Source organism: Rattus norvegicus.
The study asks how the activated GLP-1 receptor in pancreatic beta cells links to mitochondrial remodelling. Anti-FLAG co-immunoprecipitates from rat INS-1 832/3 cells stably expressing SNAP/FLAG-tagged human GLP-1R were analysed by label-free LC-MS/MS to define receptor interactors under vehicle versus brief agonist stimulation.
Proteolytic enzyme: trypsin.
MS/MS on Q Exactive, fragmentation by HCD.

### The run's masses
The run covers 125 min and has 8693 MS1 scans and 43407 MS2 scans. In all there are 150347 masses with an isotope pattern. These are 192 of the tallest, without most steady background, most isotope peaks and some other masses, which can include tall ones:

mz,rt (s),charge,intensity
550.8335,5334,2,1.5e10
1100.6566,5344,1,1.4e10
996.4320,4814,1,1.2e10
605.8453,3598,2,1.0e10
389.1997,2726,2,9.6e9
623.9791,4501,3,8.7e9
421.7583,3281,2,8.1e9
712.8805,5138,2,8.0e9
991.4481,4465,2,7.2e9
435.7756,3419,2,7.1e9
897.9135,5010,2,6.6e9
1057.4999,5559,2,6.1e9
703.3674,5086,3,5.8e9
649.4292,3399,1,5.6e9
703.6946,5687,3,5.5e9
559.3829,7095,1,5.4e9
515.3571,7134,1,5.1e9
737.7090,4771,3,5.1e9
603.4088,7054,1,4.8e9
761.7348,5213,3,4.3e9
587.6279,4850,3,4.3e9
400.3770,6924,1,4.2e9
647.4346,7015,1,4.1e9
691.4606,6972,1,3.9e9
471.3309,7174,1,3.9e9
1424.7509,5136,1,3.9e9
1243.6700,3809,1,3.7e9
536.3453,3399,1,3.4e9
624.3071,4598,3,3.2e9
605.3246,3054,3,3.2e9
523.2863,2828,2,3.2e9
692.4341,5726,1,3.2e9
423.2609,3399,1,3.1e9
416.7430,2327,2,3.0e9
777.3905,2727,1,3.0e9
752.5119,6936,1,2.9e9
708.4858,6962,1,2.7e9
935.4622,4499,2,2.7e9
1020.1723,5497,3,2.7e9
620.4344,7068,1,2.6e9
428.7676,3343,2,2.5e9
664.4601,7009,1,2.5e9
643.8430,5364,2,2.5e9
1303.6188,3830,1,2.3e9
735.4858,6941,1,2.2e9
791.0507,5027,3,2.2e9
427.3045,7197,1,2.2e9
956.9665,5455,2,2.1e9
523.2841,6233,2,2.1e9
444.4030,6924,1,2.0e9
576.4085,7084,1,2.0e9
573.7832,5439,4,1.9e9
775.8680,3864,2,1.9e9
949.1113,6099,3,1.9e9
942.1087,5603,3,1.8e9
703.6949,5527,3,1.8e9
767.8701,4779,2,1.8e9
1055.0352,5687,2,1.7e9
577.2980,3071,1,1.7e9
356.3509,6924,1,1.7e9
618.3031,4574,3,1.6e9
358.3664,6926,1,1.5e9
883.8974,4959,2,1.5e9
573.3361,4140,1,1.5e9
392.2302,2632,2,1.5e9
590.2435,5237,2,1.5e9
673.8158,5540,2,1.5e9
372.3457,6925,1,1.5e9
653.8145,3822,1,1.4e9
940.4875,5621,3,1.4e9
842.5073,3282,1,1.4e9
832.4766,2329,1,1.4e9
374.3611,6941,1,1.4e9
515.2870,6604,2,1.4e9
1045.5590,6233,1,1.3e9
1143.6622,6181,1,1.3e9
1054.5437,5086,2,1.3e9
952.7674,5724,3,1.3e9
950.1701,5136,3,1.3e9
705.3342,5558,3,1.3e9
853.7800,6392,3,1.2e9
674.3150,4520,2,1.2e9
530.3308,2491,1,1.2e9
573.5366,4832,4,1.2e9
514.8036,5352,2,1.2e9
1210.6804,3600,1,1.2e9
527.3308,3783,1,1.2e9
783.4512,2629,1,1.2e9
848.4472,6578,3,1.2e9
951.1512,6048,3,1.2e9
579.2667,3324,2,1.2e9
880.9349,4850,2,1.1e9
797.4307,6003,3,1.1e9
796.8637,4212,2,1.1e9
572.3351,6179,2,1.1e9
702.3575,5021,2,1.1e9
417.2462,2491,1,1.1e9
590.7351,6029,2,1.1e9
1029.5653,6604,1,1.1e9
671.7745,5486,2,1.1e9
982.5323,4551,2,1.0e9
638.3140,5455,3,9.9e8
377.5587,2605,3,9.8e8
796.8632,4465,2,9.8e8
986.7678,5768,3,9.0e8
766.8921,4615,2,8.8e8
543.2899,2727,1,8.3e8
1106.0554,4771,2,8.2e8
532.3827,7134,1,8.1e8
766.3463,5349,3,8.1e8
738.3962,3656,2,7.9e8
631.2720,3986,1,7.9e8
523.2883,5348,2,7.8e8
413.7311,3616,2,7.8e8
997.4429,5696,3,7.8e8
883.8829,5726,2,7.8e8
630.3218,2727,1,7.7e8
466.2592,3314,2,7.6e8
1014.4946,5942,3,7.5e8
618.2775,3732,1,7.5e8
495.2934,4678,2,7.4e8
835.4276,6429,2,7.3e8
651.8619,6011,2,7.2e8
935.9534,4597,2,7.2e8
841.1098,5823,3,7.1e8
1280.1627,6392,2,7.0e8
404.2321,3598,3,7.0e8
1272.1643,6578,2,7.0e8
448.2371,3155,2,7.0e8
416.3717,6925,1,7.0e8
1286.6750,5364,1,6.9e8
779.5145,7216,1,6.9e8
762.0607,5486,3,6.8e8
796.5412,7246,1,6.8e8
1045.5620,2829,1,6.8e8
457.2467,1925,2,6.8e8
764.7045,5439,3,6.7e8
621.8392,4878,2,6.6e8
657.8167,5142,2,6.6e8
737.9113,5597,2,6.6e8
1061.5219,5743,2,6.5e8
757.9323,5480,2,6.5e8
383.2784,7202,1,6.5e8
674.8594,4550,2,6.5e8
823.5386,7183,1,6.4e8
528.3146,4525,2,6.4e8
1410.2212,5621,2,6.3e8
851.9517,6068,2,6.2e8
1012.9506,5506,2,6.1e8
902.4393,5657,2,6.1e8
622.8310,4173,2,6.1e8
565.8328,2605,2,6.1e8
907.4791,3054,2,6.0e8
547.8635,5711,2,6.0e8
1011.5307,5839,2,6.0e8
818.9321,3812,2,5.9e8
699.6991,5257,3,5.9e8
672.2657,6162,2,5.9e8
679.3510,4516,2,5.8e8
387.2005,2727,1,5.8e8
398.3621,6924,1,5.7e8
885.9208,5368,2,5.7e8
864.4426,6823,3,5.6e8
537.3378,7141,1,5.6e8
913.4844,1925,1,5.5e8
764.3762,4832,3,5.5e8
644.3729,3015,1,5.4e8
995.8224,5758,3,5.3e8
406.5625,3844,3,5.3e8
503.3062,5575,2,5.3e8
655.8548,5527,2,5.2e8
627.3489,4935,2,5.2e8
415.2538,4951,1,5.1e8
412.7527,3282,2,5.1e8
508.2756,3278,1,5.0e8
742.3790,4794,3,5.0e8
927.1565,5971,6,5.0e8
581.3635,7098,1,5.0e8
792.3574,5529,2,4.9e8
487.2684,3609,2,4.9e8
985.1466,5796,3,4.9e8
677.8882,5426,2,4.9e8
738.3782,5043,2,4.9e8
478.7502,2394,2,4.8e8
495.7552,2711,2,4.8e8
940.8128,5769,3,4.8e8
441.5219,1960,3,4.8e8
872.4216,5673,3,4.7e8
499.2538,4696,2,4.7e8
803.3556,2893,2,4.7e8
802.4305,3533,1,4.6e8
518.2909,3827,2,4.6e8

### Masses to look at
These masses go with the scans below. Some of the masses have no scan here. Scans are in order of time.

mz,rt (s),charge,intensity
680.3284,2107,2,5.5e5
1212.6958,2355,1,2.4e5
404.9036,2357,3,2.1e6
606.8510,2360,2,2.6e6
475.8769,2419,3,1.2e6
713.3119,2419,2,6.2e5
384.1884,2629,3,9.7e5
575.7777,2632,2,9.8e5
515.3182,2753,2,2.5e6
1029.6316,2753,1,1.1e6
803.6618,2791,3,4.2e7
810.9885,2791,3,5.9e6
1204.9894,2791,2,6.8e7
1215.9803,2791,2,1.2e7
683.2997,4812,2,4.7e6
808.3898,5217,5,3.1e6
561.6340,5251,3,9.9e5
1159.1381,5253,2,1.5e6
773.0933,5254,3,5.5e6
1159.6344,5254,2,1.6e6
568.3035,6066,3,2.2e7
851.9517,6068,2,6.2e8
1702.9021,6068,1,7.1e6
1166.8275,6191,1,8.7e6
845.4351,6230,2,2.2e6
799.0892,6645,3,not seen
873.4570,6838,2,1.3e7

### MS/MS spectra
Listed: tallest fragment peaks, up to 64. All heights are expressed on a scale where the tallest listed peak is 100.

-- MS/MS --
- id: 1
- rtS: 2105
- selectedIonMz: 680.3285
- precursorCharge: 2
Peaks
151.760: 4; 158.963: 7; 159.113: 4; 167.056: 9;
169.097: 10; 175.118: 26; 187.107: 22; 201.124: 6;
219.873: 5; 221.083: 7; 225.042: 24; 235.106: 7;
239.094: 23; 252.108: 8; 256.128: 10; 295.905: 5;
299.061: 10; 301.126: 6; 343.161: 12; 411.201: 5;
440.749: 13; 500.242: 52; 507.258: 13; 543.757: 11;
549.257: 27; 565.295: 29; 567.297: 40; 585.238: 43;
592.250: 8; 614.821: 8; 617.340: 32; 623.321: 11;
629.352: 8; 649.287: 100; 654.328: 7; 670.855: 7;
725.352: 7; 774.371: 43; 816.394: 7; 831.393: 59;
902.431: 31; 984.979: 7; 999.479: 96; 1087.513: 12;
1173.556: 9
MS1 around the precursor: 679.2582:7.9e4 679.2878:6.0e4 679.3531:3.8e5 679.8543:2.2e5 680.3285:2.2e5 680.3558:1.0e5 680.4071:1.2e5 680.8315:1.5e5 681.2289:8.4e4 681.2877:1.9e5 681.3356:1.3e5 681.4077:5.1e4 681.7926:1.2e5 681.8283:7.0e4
Peptide call: VSSSPAGPQGTSER 0.99
Fragment ions: y1 (175.118), y5 (549.257), y7 (774.371), y8 (831.393), y9 (902.431), y10 (999.479), y10 2+ (500.242), y11 2+ (543.757), y12 (1173.556), b2 (187.107), b2-H2O (169.097), b3-H2O (256.128), b4-H2O (343.161), a2 (159.113)

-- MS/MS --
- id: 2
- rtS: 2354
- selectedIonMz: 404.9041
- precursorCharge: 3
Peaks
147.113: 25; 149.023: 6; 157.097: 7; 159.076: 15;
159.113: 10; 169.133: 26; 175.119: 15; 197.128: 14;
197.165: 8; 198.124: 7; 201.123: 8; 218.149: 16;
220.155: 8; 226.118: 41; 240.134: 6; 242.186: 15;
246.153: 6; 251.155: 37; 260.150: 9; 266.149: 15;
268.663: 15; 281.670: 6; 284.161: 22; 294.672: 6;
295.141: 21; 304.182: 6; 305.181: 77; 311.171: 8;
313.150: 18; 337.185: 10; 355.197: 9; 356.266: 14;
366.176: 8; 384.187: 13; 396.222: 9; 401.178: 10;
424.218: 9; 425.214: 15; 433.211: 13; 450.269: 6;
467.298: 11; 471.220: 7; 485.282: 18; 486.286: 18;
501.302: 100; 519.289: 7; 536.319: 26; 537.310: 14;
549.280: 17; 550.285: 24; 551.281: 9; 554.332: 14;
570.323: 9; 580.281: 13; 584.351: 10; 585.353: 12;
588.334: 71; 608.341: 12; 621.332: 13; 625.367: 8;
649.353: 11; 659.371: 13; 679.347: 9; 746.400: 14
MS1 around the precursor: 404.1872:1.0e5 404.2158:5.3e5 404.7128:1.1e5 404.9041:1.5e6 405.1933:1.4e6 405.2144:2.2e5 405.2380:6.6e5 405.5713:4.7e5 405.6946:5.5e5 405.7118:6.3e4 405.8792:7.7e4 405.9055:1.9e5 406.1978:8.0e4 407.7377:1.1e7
Peptide call: KLPQSASPVSAK 0.99
Fragment ions: y1 (147.113), y2 (218.149), y3 (305.181), y5 (501.302), y5 2+ (251.155), y6 (588.334), y6 2+ (294.672), y7 (659.371), y8 (746.400), b2 (242.186), b4 (467.298), b5 (554.332), b6 (625.367), y2-NH3 (201.123), y6-H2O (570.323), b4-NH3 (450.269), b5-H2O (536.319), b5-H2O 2+ (268.663), b6-NH3 (608.341), b6-H2O 2+ (304.182), b8-H2O 2+ (396.222), internal SA (159.076), internal PV-CO (169.133), internal PV (197.128), internal PQ-CO (198.124), internal PQ (226.118), internal SPV-H2O (266.149), internal SPV (284.161), internal PQS-H2O (295.141), internal PQS (313.150), internal ASPV (355.197), internal PQSA (384.187), internal PQSAS (471.220)

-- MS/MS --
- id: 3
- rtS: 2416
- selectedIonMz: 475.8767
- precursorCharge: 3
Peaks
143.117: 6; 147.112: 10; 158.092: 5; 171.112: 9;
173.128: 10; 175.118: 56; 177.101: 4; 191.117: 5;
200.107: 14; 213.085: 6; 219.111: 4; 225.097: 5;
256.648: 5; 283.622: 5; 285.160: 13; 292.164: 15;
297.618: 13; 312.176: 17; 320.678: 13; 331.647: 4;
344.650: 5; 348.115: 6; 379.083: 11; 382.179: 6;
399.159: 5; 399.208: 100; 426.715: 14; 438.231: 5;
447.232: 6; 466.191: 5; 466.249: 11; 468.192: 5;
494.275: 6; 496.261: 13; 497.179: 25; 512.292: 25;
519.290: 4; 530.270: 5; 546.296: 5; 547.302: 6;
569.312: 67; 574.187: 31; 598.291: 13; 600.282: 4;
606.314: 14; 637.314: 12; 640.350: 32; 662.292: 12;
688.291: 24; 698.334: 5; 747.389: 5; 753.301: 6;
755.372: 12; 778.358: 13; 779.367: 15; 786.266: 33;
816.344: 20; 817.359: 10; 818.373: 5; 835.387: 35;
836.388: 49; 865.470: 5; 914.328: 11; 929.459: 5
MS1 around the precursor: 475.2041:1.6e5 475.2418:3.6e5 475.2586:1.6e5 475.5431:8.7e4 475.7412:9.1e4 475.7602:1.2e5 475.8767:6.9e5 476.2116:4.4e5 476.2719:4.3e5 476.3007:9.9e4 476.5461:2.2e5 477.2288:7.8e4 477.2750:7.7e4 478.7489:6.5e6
Peptide call: KYS[+79.9663]DPDAGLSHR 0.98
Fragment ions: y1 (175.118), y2 (312.176), y3 (399.208), y3 2+ (200.107), y4 (512.292), y4 2+ (256.648), y5 (569.312), y5 2+ (285.160), y6 (640.350), y6 2+ (320.678), y7 (755.372), y8 2+ (426.715), b2 (292.164), b4 (574.187), b6 (786.266), b8 (914.328), y1-NH3 (158.092), y3-NH3 (382.179), b6-H3PO4 (688.291), b6-H3PO4 2+ (344.650), b8-H3PO4 (816.344), internal GL-CO (143.117), internal GL (171.112), internal DP (213.085), internal SH (225.097)

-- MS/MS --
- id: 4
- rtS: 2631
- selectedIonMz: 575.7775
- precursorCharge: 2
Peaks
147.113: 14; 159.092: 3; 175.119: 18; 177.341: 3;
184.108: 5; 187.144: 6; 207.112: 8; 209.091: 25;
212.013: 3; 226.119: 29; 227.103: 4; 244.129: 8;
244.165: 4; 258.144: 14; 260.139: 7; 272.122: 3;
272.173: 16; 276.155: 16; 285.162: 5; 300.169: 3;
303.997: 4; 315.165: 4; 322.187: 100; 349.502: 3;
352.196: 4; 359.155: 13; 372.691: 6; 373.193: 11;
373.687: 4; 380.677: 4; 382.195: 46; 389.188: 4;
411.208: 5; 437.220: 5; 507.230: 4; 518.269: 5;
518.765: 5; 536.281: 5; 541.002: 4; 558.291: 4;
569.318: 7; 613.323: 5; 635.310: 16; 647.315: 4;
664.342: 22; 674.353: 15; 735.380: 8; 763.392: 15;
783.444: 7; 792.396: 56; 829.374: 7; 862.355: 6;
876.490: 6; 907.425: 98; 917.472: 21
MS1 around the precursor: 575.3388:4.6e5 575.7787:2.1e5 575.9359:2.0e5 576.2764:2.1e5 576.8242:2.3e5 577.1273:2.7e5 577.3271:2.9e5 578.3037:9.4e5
Peptide call: DKDGAQVDFR 0.99
Fragment ions: y1 (175.119), y2 (322.187), y3 (437.220), y4 (536.281), y5 (664.342), y6 (735.380), y7 (792.396), y8 (907.425), y9 2+ (518.269), b2 (244.129), b3 (359.155), b8 (829.374), y5-NH3 (647.315), b2-H2O (226.119), b2-NH3 (227.103)

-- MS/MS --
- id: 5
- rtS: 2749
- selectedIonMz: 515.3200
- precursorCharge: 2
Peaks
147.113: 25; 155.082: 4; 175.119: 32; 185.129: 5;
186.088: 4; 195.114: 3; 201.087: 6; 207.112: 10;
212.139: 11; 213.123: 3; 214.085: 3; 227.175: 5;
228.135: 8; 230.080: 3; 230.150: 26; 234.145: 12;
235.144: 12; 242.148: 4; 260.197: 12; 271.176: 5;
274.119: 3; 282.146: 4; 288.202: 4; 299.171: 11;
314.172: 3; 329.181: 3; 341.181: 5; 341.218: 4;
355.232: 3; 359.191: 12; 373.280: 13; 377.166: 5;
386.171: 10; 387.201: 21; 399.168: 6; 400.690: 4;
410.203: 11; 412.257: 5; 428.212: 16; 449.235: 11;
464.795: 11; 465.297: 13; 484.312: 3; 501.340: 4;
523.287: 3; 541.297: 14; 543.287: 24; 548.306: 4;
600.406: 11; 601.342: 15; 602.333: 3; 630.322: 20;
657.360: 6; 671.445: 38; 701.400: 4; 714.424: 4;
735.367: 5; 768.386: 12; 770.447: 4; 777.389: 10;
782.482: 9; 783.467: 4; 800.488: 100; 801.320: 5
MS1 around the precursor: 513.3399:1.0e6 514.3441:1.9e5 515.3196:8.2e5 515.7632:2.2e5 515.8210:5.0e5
Peptide call: TKEAVQLLK 0.99
Fragment ions: y1 (147.113), y2 (260.197), y3 (373.280), y4 (501.340), y5 (600.406), y6 (671.445), y7 (800.488), y8 2+ (464.795), b2 (230.150), b3 (359.191), b6 (657.360), b6 2+ (329.181), b7 (770.447), y4-NH3 (484.312), y7-H2O (782.482), y7-NH3 (783.467), b2-H2O (212.139), b2-NH3 (213.123), b3-H2O (341.181), internal EA (201.087), internal LL (227.175), internal VQ (228.135), internal QL (242.148), internal AVQ (299.171), internal VQL (341.218), internal QLL (355.232), internal AVQL (412.257), internal EAVQ (428.212), y8 2+ M+1 (465.297)

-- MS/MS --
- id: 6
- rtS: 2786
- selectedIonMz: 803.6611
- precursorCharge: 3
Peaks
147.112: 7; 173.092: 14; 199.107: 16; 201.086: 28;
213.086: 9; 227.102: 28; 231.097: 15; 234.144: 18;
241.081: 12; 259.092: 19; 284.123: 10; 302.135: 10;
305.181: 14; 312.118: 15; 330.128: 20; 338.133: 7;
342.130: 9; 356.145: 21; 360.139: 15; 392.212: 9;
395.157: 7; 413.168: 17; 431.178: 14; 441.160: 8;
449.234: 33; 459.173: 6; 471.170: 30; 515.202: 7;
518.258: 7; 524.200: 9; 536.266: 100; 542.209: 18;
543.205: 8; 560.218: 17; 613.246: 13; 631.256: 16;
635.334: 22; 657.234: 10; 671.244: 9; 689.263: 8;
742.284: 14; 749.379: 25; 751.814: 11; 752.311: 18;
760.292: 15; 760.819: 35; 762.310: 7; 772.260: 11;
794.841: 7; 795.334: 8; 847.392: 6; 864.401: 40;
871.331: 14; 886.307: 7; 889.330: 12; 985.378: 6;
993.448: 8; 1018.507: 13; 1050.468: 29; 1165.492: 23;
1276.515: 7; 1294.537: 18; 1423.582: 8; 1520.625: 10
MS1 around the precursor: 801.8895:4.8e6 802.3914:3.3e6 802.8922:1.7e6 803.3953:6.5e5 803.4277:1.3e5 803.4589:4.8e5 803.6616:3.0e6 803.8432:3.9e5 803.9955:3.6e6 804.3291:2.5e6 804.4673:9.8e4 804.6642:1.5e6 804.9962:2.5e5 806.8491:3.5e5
Peptide call: AETEEAEEPEEDGEDNVSGSASK 0.99
Fragment ions: y1 (147.112), y2 (234.144), y3 (305.181), y4 (392.212), y5 (449.234), y6 (536.266), y7 (635.334), y8 (749.379), y9 (864.401), y10 (993.448), y11 (1050.468), y12 (1165.492), y13 (1294.537), y14 (1423.582), y15 (1520.625), y15 2+ (760.819), b2 (201.086), b3 (302.135), b4 (431.178), b5 (560.218), b6 (631.256), b7 (760.292), b8 (889.330), y6-H2O (518.258), y13-H2O (1276.515), y15-H2O 2+ (751.814), y15-NH3 2+ (752.311), b3-H2O (284.123), b4-H2O (413.168), b5-H2O (542.209), b6-H2O (613.246), b7-H2O (742.284), b8-H2O (871.331), a2 (173.092), internal EP-CO (199.107), internal ET-H2O (213.086), internal EP (227.102), internal ET (231.097), internal EE-H2O (241.081), internal EE (259.092), internal EEA-H2O (312.118), internal EEA (330.128), internal EEP-H2O (338.133), internal ETE-H2O (342.130), internal EEP (356.145), internal ETE (360.139), internal EEAE (459.173), internal PEED (471.170), internal PEEDGE (657.234)

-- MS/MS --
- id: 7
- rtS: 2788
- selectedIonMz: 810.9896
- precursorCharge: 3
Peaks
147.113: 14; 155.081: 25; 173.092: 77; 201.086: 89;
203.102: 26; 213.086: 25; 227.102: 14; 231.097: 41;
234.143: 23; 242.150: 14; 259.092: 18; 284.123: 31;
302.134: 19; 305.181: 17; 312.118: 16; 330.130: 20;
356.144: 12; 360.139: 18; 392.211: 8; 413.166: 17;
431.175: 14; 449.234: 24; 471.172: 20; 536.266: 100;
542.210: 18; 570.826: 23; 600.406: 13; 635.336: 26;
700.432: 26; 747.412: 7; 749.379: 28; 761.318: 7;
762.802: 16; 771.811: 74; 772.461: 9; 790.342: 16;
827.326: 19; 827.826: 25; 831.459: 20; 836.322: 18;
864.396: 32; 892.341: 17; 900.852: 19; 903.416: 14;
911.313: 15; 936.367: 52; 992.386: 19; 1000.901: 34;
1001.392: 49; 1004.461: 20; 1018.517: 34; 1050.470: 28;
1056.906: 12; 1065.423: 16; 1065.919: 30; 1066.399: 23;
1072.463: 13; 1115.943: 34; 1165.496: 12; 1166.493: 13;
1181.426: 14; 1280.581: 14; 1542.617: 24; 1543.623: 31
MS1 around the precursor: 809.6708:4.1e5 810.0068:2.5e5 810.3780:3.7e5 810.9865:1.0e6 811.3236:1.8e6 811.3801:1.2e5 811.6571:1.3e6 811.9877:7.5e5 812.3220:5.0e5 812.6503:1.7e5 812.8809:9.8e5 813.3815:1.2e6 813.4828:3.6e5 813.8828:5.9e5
Relative to scan 6, this peptide measures about 21.99 Da heavier. The peaks in common include scan 6's y4, y5, y6, y7, y8, y9, y11 and y12. Moved by the same mass: scan 6's b8 to 911.313.
Peptide call: AETEEAEEPEEDGEDNVSGSASK, carrying a sodium ion in place of a proton (+21.982 Da) at an undetermined site 0.90
Fragment ions: y1 (147.113), y2 (234.143), y3 (305.181), y4 (392.211), y5 (449.234), y6 (536.266), y7 (635.336), y8 (749.379), y9 (864.396), y11 (1050.470), y12 (1165.496), y16 2+ (836.322), y17 2+ (900.852), y18 2+ (936.367), y19 2+ (1000.901), y20 2+ (1065.423), y21 2+ (1115.943), b2 (201.086), b3 (302.134), b4 (431.175), b8 (911.313), y16-H2O 2+ (827.326), y16-NH3 2+ (827.826), y17-NH3 2+ (892.341), y19-NH3 2+ (992.386), y20-NH3 2+ (1056.906), b3-H2O (284.123), b4-H2O (413.166), b5-H2O (542.210), a2 (173.092), internal ET-CO (203.102), internal ET-H2O (213.086), internal PE (227.102), internal ET (231.097), internal EE (259.092), internal EEA-H2O (312.118), internal EEA (330.130), internal PEE (356.144), internal ETE (360.139), internal PEED (471.172), y20 2+ M+1 (1065.919), y12 M+1 (1166.493)

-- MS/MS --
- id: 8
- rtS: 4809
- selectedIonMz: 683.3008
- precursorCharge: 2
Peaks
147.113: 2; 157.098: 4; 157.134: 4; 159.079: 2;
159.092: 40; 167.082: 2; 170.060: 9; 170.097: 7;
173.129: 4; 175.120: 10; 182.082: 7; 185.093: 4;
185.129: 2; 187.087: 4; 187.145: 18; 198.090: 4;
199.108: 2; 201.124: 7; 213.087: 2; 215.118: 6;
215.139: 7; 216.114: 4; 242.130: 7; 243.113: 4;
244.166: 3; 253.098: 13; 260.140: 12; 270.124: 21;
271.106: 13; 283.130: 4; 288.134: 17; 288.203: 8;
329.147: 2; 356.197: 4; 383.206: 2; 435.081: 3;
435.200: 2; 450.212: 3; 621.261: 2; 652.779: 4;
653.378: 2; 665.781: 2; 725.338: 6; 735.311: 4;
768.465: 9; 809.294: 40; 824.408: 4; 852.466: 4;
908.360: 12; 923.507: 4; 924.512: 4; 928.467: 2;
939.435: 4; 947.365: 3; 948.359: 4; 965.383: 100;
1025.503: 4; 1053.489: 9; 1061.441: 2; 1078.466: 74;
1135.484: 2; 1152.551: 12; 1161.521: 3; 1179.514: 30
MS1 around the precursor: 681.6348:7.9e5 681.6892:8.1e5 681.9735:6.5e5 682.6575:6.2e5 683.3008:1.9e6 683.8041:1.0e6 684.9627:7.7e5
Peptide call: no peptide assigned

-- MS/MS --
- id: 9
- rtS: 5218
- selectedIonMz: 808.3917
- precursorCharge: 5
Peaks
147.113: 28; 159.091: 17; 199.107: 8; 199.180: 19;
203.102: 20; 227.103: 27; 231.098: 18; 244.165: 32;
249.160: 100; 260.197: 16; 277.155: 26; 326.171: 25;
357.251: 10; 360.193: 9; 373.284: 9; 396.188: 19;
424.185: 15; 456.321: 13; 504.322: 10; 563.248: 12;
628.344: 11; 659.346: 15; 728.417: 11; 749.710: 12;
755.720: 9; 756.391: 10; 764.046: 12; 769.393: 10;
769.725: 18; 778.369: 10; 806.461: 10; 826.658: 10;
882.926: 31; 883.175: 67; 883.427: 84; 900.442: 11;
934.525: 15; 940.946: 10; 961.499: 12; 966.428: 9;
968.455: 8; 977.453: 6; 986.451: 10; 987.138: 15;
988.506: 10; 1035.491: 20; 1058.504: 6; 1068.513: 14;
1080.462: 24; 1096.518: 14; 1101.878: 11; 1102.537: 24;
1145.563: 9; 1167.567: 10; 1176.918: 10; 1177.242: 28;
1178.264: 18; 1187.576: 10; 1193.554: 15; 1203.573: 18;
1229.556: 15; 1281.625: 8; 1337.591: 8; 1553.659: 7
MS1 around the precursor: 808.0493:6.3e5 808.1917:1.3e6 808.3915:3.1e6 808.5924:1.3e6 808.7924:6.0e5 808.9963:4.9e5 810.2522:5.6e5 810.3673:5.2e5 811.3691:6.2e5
Peptide call: YITEPEVVFEEHEVNEDARPMTAFESEKEIELPK isolated at M+3 0.90
Fragment ions: y1 (147.113), y2 (244.165), y3 (357.251), y6 (728.417), y17 2+ (988.506), y17 3+ (659.346), y20 2+ (1167.567), y22 2+ (1281.625), y23 3+ (900.442), y25 3+ (986.451), y26 3+ (1035.491), y27 3+ (1068.513), y30 3+ (1176.918), b2 (277.155), b3-H2O (360.193), a2 (249.160), internal PEV (326.171)

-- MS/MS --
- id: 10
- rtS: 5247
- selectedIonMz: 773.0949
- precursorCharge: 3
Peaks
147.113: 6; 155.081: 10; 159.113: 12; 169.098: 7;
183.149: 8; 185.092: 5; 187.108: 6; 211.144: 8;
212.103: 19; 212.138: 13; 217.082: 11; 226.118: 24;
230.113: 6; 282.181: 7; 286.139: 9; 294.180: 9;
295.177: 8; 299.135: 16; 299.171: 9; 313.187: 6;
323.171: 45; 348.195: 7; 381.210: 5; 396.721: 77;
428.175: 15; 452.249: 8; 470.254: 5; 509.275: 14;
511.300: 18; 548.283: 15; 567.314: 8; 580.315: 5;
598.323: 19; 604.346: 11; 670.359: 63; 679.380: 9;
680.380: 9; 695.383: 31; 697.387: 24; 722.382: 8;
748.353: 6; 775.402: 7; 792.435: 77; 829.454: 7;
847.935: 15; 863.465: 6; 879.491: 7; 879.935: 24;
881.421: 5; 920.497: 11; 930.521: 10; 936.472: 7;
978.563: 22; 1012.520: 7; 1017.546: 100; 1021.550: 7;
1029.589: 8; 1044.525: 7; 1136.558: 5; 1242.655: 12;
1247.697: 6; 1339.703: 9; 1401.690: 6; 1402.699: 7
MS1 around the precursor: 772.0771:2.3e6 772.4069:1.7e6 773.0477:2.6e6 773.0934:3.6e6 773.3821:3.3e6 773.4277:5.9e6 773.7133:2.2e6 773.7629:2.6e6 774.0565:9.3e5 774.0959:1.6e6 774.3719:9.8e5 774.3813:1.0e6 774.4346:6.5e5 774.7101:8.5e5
Peptide call: EGVLAQVPLAPPQPGAPPSPAPAR 0.99
Fragment ions: y5 (511.300), y7 (695.383), y7 2+ (348.195), y8 (792.435), y8 2+ (396.721), y9 (863.465), y10 (920.497), y11 (1017.546), y11 2+ (509.275), y13 (1242.655), y14 (1339.703), y14 2+ (670.359), b3 (286.139), b6 (598.323), b7 (697.387), b10 (978.563), y8-NH3 (775.402), b4-H2O (381.210), b5-H2O (452.249), b7-H2O (679.380), internal PG (155.081), internal AP (169.098), internal PL-CO (183.149), internal PS (185.092), internal PL (211.144), internal PQ (226.118), internal PLA (282.181), internal AQV (299.171), internal LAQ (313.187), internal PPQ (323.171), internal PPQPGA (548.283), internal PLAPPQ (604.346)

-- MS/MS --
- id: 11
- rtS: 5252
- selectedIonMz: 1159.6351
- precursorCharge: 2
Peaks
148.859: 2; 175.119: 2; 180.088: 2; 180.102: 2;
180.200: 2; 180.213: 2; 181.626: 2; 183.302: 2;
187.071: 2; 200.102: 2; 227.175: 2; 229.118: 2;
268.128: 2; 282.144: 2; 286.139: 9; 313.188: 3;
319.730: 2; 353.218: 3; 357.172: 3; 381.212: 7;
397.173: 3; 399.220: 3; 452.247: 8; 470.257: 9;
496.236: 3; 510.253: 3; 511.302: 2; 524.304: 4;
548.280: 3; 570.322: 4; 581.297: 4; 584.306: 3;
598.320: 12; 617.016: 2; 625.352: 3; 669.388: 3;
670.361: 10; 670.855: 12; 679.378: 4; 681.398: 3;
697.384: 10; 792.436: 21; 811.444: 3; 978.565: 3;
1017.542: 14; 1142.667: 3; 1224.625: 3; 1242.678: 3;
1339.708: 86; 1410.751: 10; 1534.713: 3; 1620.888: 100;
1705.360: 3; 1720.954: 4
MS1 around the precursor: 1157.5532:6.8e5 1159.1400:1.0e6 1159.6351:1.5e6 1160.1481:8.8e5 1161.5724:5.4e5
Peptide call: EGVLAQVPLAPPQPGAPPSPAPAR isolated at M+1 0.90; alternatively EGVLAQVPLAPPQPGAPSPPAPAR isolated at M+1 0.05
Fragment ions (first sequence): y1 (175.119), y5 (511.302), y8 (792.436), y11 (1017.542), y14 (1339.708), y14 2+ (670.361), y15 (1410.751), y17 (1620.888), b2 (187.071), b3 (286.139), b4 (399.220), b5 (470.257), b6 (598.320), b7 (697.384), b10 (978.565), b3-H2O (268.128), b4-H2O (381.212), b5-H2O (452.247), b6-NH3 (581.297), b7-H2O (679.378), a6 (570.322), internal AQ (200.102), internal PPS (282.144), internal LAQ (313.188), internal PPQPGA (548.280)

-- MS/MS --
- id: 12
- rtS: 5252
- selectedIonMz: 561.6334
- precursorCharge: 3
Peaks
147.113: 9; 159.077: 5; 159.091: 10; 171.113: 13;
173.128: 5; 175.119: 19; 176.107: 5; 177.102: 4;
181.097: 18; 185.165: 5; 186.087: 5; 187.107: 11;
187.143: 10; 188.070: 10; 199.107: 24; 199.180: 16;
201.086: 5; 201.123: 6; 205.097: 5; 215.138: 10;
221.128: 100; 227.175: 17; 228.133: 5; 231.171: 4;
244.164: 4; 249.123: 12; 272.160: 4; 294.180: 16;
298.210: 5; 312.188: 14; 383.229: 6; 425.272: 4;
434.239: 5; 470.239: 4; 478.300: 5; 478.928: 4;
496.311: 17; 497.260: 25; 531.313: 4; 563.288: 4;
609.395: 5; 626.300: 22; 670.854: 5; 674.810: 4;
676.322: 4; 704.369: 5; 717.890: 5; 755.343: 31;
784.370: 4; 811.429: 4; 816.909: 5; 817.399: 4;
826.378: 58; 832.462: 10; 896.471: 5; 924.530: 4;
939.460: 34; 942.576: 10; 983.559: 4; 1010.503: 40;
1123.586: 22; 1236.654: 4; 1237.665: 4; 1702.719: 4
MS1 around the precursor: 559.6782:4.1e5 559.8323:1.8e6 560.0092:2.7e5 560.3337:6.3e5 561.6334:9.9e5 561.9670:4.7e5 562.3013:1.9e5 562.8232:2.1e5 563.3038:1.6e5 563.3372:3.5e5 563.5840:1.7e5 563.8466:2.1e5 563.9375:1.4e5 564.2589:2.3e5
Peptide call: TFPTILALAEEGQHR 0.99
Fragment ions: y1 (175.119), y4 (497.260), y5 (626.300), y6 (755.343), y7 (826.378), y8 (939.460), y8 2+ (470.239), y9 (1010.503), y10 (1123.586), y13 2+ (717.890), y13 3+ (478.928), b2 (249.123), a2 (221.128), internal PT-CO (171.113), internal PT-H2O (181.097), internal GQ (186.087), internal TI-CO (187.143), internal PT (199.107), internal IL-CO (199.180), internal AE (201.086), internal TI (215.138), internal IL (227.175), internal ILA (298.210), internal PTILA (496.311), internal PTILAL (609.395)

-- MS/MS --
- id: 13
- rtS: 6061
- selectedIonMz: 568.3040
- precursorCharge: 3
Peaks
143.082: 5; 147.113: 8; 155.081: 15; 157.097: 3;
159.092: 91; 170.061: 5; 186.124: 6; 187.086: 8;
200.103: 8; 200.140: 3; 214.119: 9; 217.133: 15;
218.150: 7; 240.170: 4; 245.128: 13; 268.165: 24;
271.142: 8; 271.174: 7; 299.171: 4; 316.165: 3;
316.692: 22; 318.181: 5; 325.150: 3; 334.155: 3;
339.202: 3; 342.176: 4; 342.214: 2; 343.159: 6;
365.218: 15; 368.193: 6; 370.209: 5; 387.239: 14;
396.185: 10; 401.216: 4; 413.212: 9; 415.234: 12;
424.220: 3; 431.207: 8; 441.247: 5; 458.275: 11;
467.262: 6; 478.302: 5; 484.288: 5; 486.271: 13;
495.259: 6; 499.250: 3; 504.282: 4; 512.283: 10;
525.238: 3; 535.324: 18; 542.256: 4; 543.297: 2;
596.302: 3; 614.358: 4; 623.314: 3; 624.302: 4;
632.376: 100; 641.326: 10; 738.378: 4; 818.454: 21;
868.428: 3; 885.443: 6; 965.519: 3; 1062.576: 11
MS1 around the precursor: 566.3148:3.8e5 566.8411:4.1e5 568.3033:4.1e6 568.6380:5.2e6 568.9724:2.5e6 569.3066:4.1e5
Peptide call: AAGVNVEPFWPGLFAK 0.99
Fragment ions: y1 (147.113), y2 (218.150), y3 (365.218), y4 (478.302), y5 (535.324), y5 2+ (268.165), y6 (632.376), y6 2+ (316.692), y7 (818.454), y8 (965.519), y9 (1062.576), b2 (143.082), b3 (200.103), b4 (299.171), b5 (413.212), b6 (512.283), b7 (641.326), b8 (738.378), b9 (885.443), y2-H2O (200.140), y7-NH3 2+ (401.216), b5-NH3 (396.185), b6-NH3 (495.259), b7-H2O (623.314), b7-NH3 (624.302), b9-NH3 (868.428), a4 (271.174), a6 (484.288), internal PG (155.081), internal GV (157.097), internal VN-CO (186.124), internal VN (214.119), internal PF-CO (217.133), internal PF (245.128), internal GVN (271.142), internal GLF (318.181), internal NVE-H2O (325.150), internal FW (334.155), internal AGVN (342.176), internal NVE (343.159), internal GVNV (370.209), internal PGLF (415.234), internal PFW (431.207), internal PGLFA (486.271), imm. W (159.092)

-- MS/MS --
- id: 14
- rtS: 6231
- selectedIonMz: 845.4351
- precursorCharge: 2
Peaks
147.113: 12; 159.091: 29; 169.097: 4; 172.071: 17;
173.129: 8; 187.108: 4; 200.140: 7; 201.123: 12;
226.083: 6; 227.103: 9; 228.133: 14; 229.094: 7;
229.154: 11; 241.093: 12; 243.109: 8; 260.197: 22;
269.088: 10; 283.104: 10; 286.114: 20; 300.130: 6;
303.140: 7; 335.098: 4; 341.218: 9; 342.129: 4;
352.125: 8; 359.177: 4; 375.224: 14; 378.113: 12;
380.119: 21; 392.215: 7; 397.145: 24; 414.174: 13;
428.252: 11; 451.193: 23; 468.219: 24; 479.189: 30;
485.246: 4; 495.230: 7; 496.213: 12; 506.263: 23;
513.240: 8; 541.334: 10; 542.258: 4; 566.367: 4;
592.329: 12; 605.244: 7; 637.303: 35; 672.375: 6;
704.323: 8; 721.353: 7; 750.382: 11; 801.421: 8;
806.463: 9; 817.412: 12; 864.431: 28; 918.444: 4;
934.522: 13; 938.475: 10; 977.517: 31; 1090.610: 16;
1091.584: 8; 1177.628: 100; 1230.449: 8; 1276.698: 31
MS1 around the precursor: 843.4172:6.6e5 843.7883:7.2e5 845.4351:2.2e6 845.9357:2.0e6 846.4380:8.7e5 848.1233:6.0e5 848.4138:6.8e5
Peptide call: GGGNQVSLLNIMMDLK 0.99
Fragment ions: y1 (147.113), y2 (260.197), y3 (375.224), y4 (506.263), y5 (637.303), y6 (750.382), y7 (864.431), y8 (977.517), y9 (1090.610), y10 (1177.628), y11 (1276.698), b3 (172.071), b4 (286.114), b5 (414.174), b6 (513.240), b4-NH3 (269.088), b5-NH3 (397.145), b6-H2O (495.230), b6-NH3 (496.213), a6 (485.246), internal VS-H2O (169.097), internal SL-CO (173.129), internal VS (187.108), internal QV-CO (200.140), internal SL (201.123), internal QV (228.133), internal GGN (229.094), internal NQ (243.109), internal GNQ (300.130), internal LLN (341.218), internal MMD (378.113), internal QVSL (428.252)

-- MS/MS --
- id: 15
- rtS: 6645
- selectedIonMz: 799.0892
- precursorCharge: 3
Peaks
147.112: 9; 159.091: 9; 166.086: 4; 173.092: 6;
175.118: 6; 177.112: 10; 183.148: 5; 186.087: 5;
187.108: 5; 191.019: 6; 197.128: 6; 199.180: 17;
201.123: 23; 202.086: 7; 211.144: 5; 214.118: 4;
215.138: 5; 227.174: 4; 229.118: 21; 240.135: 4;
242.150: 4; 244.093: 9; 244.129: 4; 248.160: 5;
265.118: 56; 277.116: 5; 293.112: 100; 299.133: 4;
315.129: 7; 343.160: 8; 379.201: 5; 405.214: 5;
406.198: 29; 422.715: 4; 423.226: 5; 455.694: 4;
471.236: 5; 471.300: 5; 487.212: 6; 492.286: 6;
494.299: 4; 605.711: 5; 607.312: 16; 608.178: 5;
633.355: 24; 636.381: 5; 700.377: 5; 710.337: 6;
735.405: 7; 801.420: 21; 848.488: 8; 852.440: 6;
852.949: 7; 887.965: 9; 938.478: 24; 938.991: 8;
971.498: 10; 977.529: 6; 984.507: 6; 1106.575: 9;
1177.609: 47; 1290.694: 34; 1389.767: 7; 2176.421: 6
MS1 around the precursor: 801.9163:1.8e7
Peptide call: YELLTAANEVIAEEIKDLMTK isolated at M+1 0.99
Fragment ions: y1 (147.112), y2 (248.160), y3 (379.201), y4 (492.286), y5 (607.312), y6 (735.405), y7 (848.488), y8 (977.529), y9 (1106.575), y10 (1177.609), y11 (1290.694), y12 (1389.767), y15 2+ (852.440), y16 2+ (887.965), y17 2+ (938.478), b2 (293.112), b3 (406.198), a2 (265.118), internal TA (173.092), internal AN (186.087), internal LT-H2O (197.128), internal LL-CO (199.180), internal EV-CO (201.123), internal LT (215.138), internal LL (227.174), internal EV (229.118), internal NE (244.093), internal KD (244.129), internal ANE (315.129), internal NEV (343.160)

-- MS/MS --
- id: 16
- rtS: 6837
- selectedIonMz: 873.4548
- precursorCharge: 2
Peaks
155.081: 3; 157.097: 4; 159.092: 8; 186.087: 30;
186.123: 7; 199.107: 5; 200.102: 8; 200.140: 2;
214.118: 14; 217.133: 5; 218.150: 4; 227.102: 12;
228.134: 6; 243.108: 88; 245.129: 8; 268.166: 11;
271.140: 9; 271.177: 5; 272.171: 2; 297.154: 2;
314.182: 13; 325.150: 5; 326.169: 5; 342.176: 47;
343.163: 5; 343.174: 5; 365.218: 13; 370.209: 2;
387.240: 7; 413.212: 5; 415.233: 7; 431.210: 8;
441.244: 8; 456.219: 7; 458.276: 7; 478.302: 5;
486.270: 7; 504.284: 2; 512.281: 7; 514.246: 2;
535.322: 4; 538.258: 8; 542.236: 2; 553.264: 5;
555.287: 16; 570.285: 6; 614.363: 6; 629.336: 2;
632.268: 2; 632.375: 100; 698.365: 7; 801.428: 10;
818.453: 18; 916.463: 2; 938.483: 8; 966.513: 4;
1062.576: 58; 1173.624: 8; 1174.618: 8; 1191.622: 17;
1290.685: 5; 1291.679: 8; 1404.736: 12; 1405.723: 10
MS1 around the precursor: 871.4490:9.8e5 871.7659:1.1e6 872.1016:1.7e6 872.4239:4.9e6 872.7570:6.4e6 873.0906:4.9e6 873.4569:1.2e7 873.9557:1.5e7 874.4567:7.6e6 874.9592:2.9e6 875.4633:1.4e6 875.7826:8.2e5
Against scan 13, this peptide measures about 43.00 Da heavier. The peaks in common include that scan's y2, y3, y4, y5, y6, y7 and y9. Moved by the same mass: that scan's b2 to 186.087, b3 to 243.108, b4 to 342.176, b5 to 456.219, b6 to 555.287.
Peptide call: [+43.0058]-AAGVNVEPFWPGLFAK 0.90
Fragment ions: y2 (218.150), y3 (365.218), y4 (478.302), y5 (535.322), y6 (632.375), y7 (818.453), y9 (1062.576), y10 (1191.622), y11 (1290.685), y12 (1404.736), b2 (186.087), b3 (243.108), b4 (342.176), b5 (456.219), b6 (555.287), y2-H2O (200.140), y7-NH3 (801.428), b6-NH3 (538.258), a4 (314.182), internal PG (155.081), internal GV (157.097), internal VN-CO (186.123), internal EP-CO (199.107), internal VN (214.118), internal PF-CO (217.133), internal EP (227.102), internal AGV (228.134), internal PF (245.129), internal PGL (268.166), internal GVN (271.140), internal NVE-H2O (325.150), internal VEP (326.169), internal NVE (343.163), internal GVNV (370.209), internal PGLF (415.233), internal PFW (431.210), internal PGLFA (486.270), internal PFWPGL (698.365), imm. W (159.092), y11 M+1 (1291.679)

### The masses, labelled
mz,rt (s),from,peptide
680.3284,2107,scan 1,VSSSPAGPQGTSER
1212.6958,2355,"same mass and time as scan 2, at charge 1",KLPQSASPVSAK
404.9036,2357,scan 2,KLPQSASPVSAK
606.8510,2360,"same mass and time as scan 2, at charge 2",KLPQSASPVSAK
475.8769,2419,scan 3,KYS[+79.9663]DPDAGLSHR
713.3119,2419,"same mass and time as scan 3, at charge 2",KYS[+79.9663]DPDAGLSHR
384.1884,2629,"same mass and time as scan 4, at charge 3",DKDGAQVDFR
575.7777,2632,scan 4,DKDGAQVDFR
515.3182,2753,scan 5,TKEAVQLLK
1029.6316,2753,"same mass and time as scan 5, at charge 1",TKEAVQLLK
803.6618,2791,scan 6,AETEEAEEPEEDGEDNVSGSASK
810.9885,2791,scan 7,"AETEEAEEPEEDGEDNVSGSASK and a sodium ion in place of a proton (+21.982 Da), position not fixed by the fragments"
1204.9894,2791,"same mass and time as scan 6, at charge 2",AETEEAEEPEEDGEDNVSGSASK
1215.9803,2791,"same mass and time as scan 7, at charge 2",AETEEAEEPEEDGEDNVSGSASK + a sodium ion in place of a proton (+21.982 Da) (site open)
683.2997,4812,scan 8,unknown
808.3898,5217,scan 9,YITEPEVVFEEHEVNEDARPMTAFESEKEIELPK isolated at M+3
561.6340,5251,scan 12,TFPTILALAEEGQHR
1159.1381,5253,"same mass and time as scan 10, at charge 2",EGVLAQVPLAPPQPGAPPSPAPAR
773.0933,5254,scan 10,EGVLAQVPLAPPQPGAPPSPAPAR
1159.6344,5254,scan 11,EGVLAQVPLAPPQPGAPPSPAPAR isolated at M+1
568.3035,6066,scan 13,AAGVNVEPFWPGLFAK
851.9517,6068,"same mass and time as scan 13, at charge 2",AAGVNVEPFWPGLFAK
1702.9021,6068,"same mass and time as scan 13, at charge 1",AAGVNVEPFWPGLFAK
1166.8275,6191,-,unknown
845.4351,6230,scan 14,GGGNQVSLLNIMMDLK
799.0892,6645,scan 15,YELLTAANEVIAEEIKDLMTK isolated at M+1
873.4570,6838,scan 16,[+43.0058]-AAGVNVEPFWPGLFAK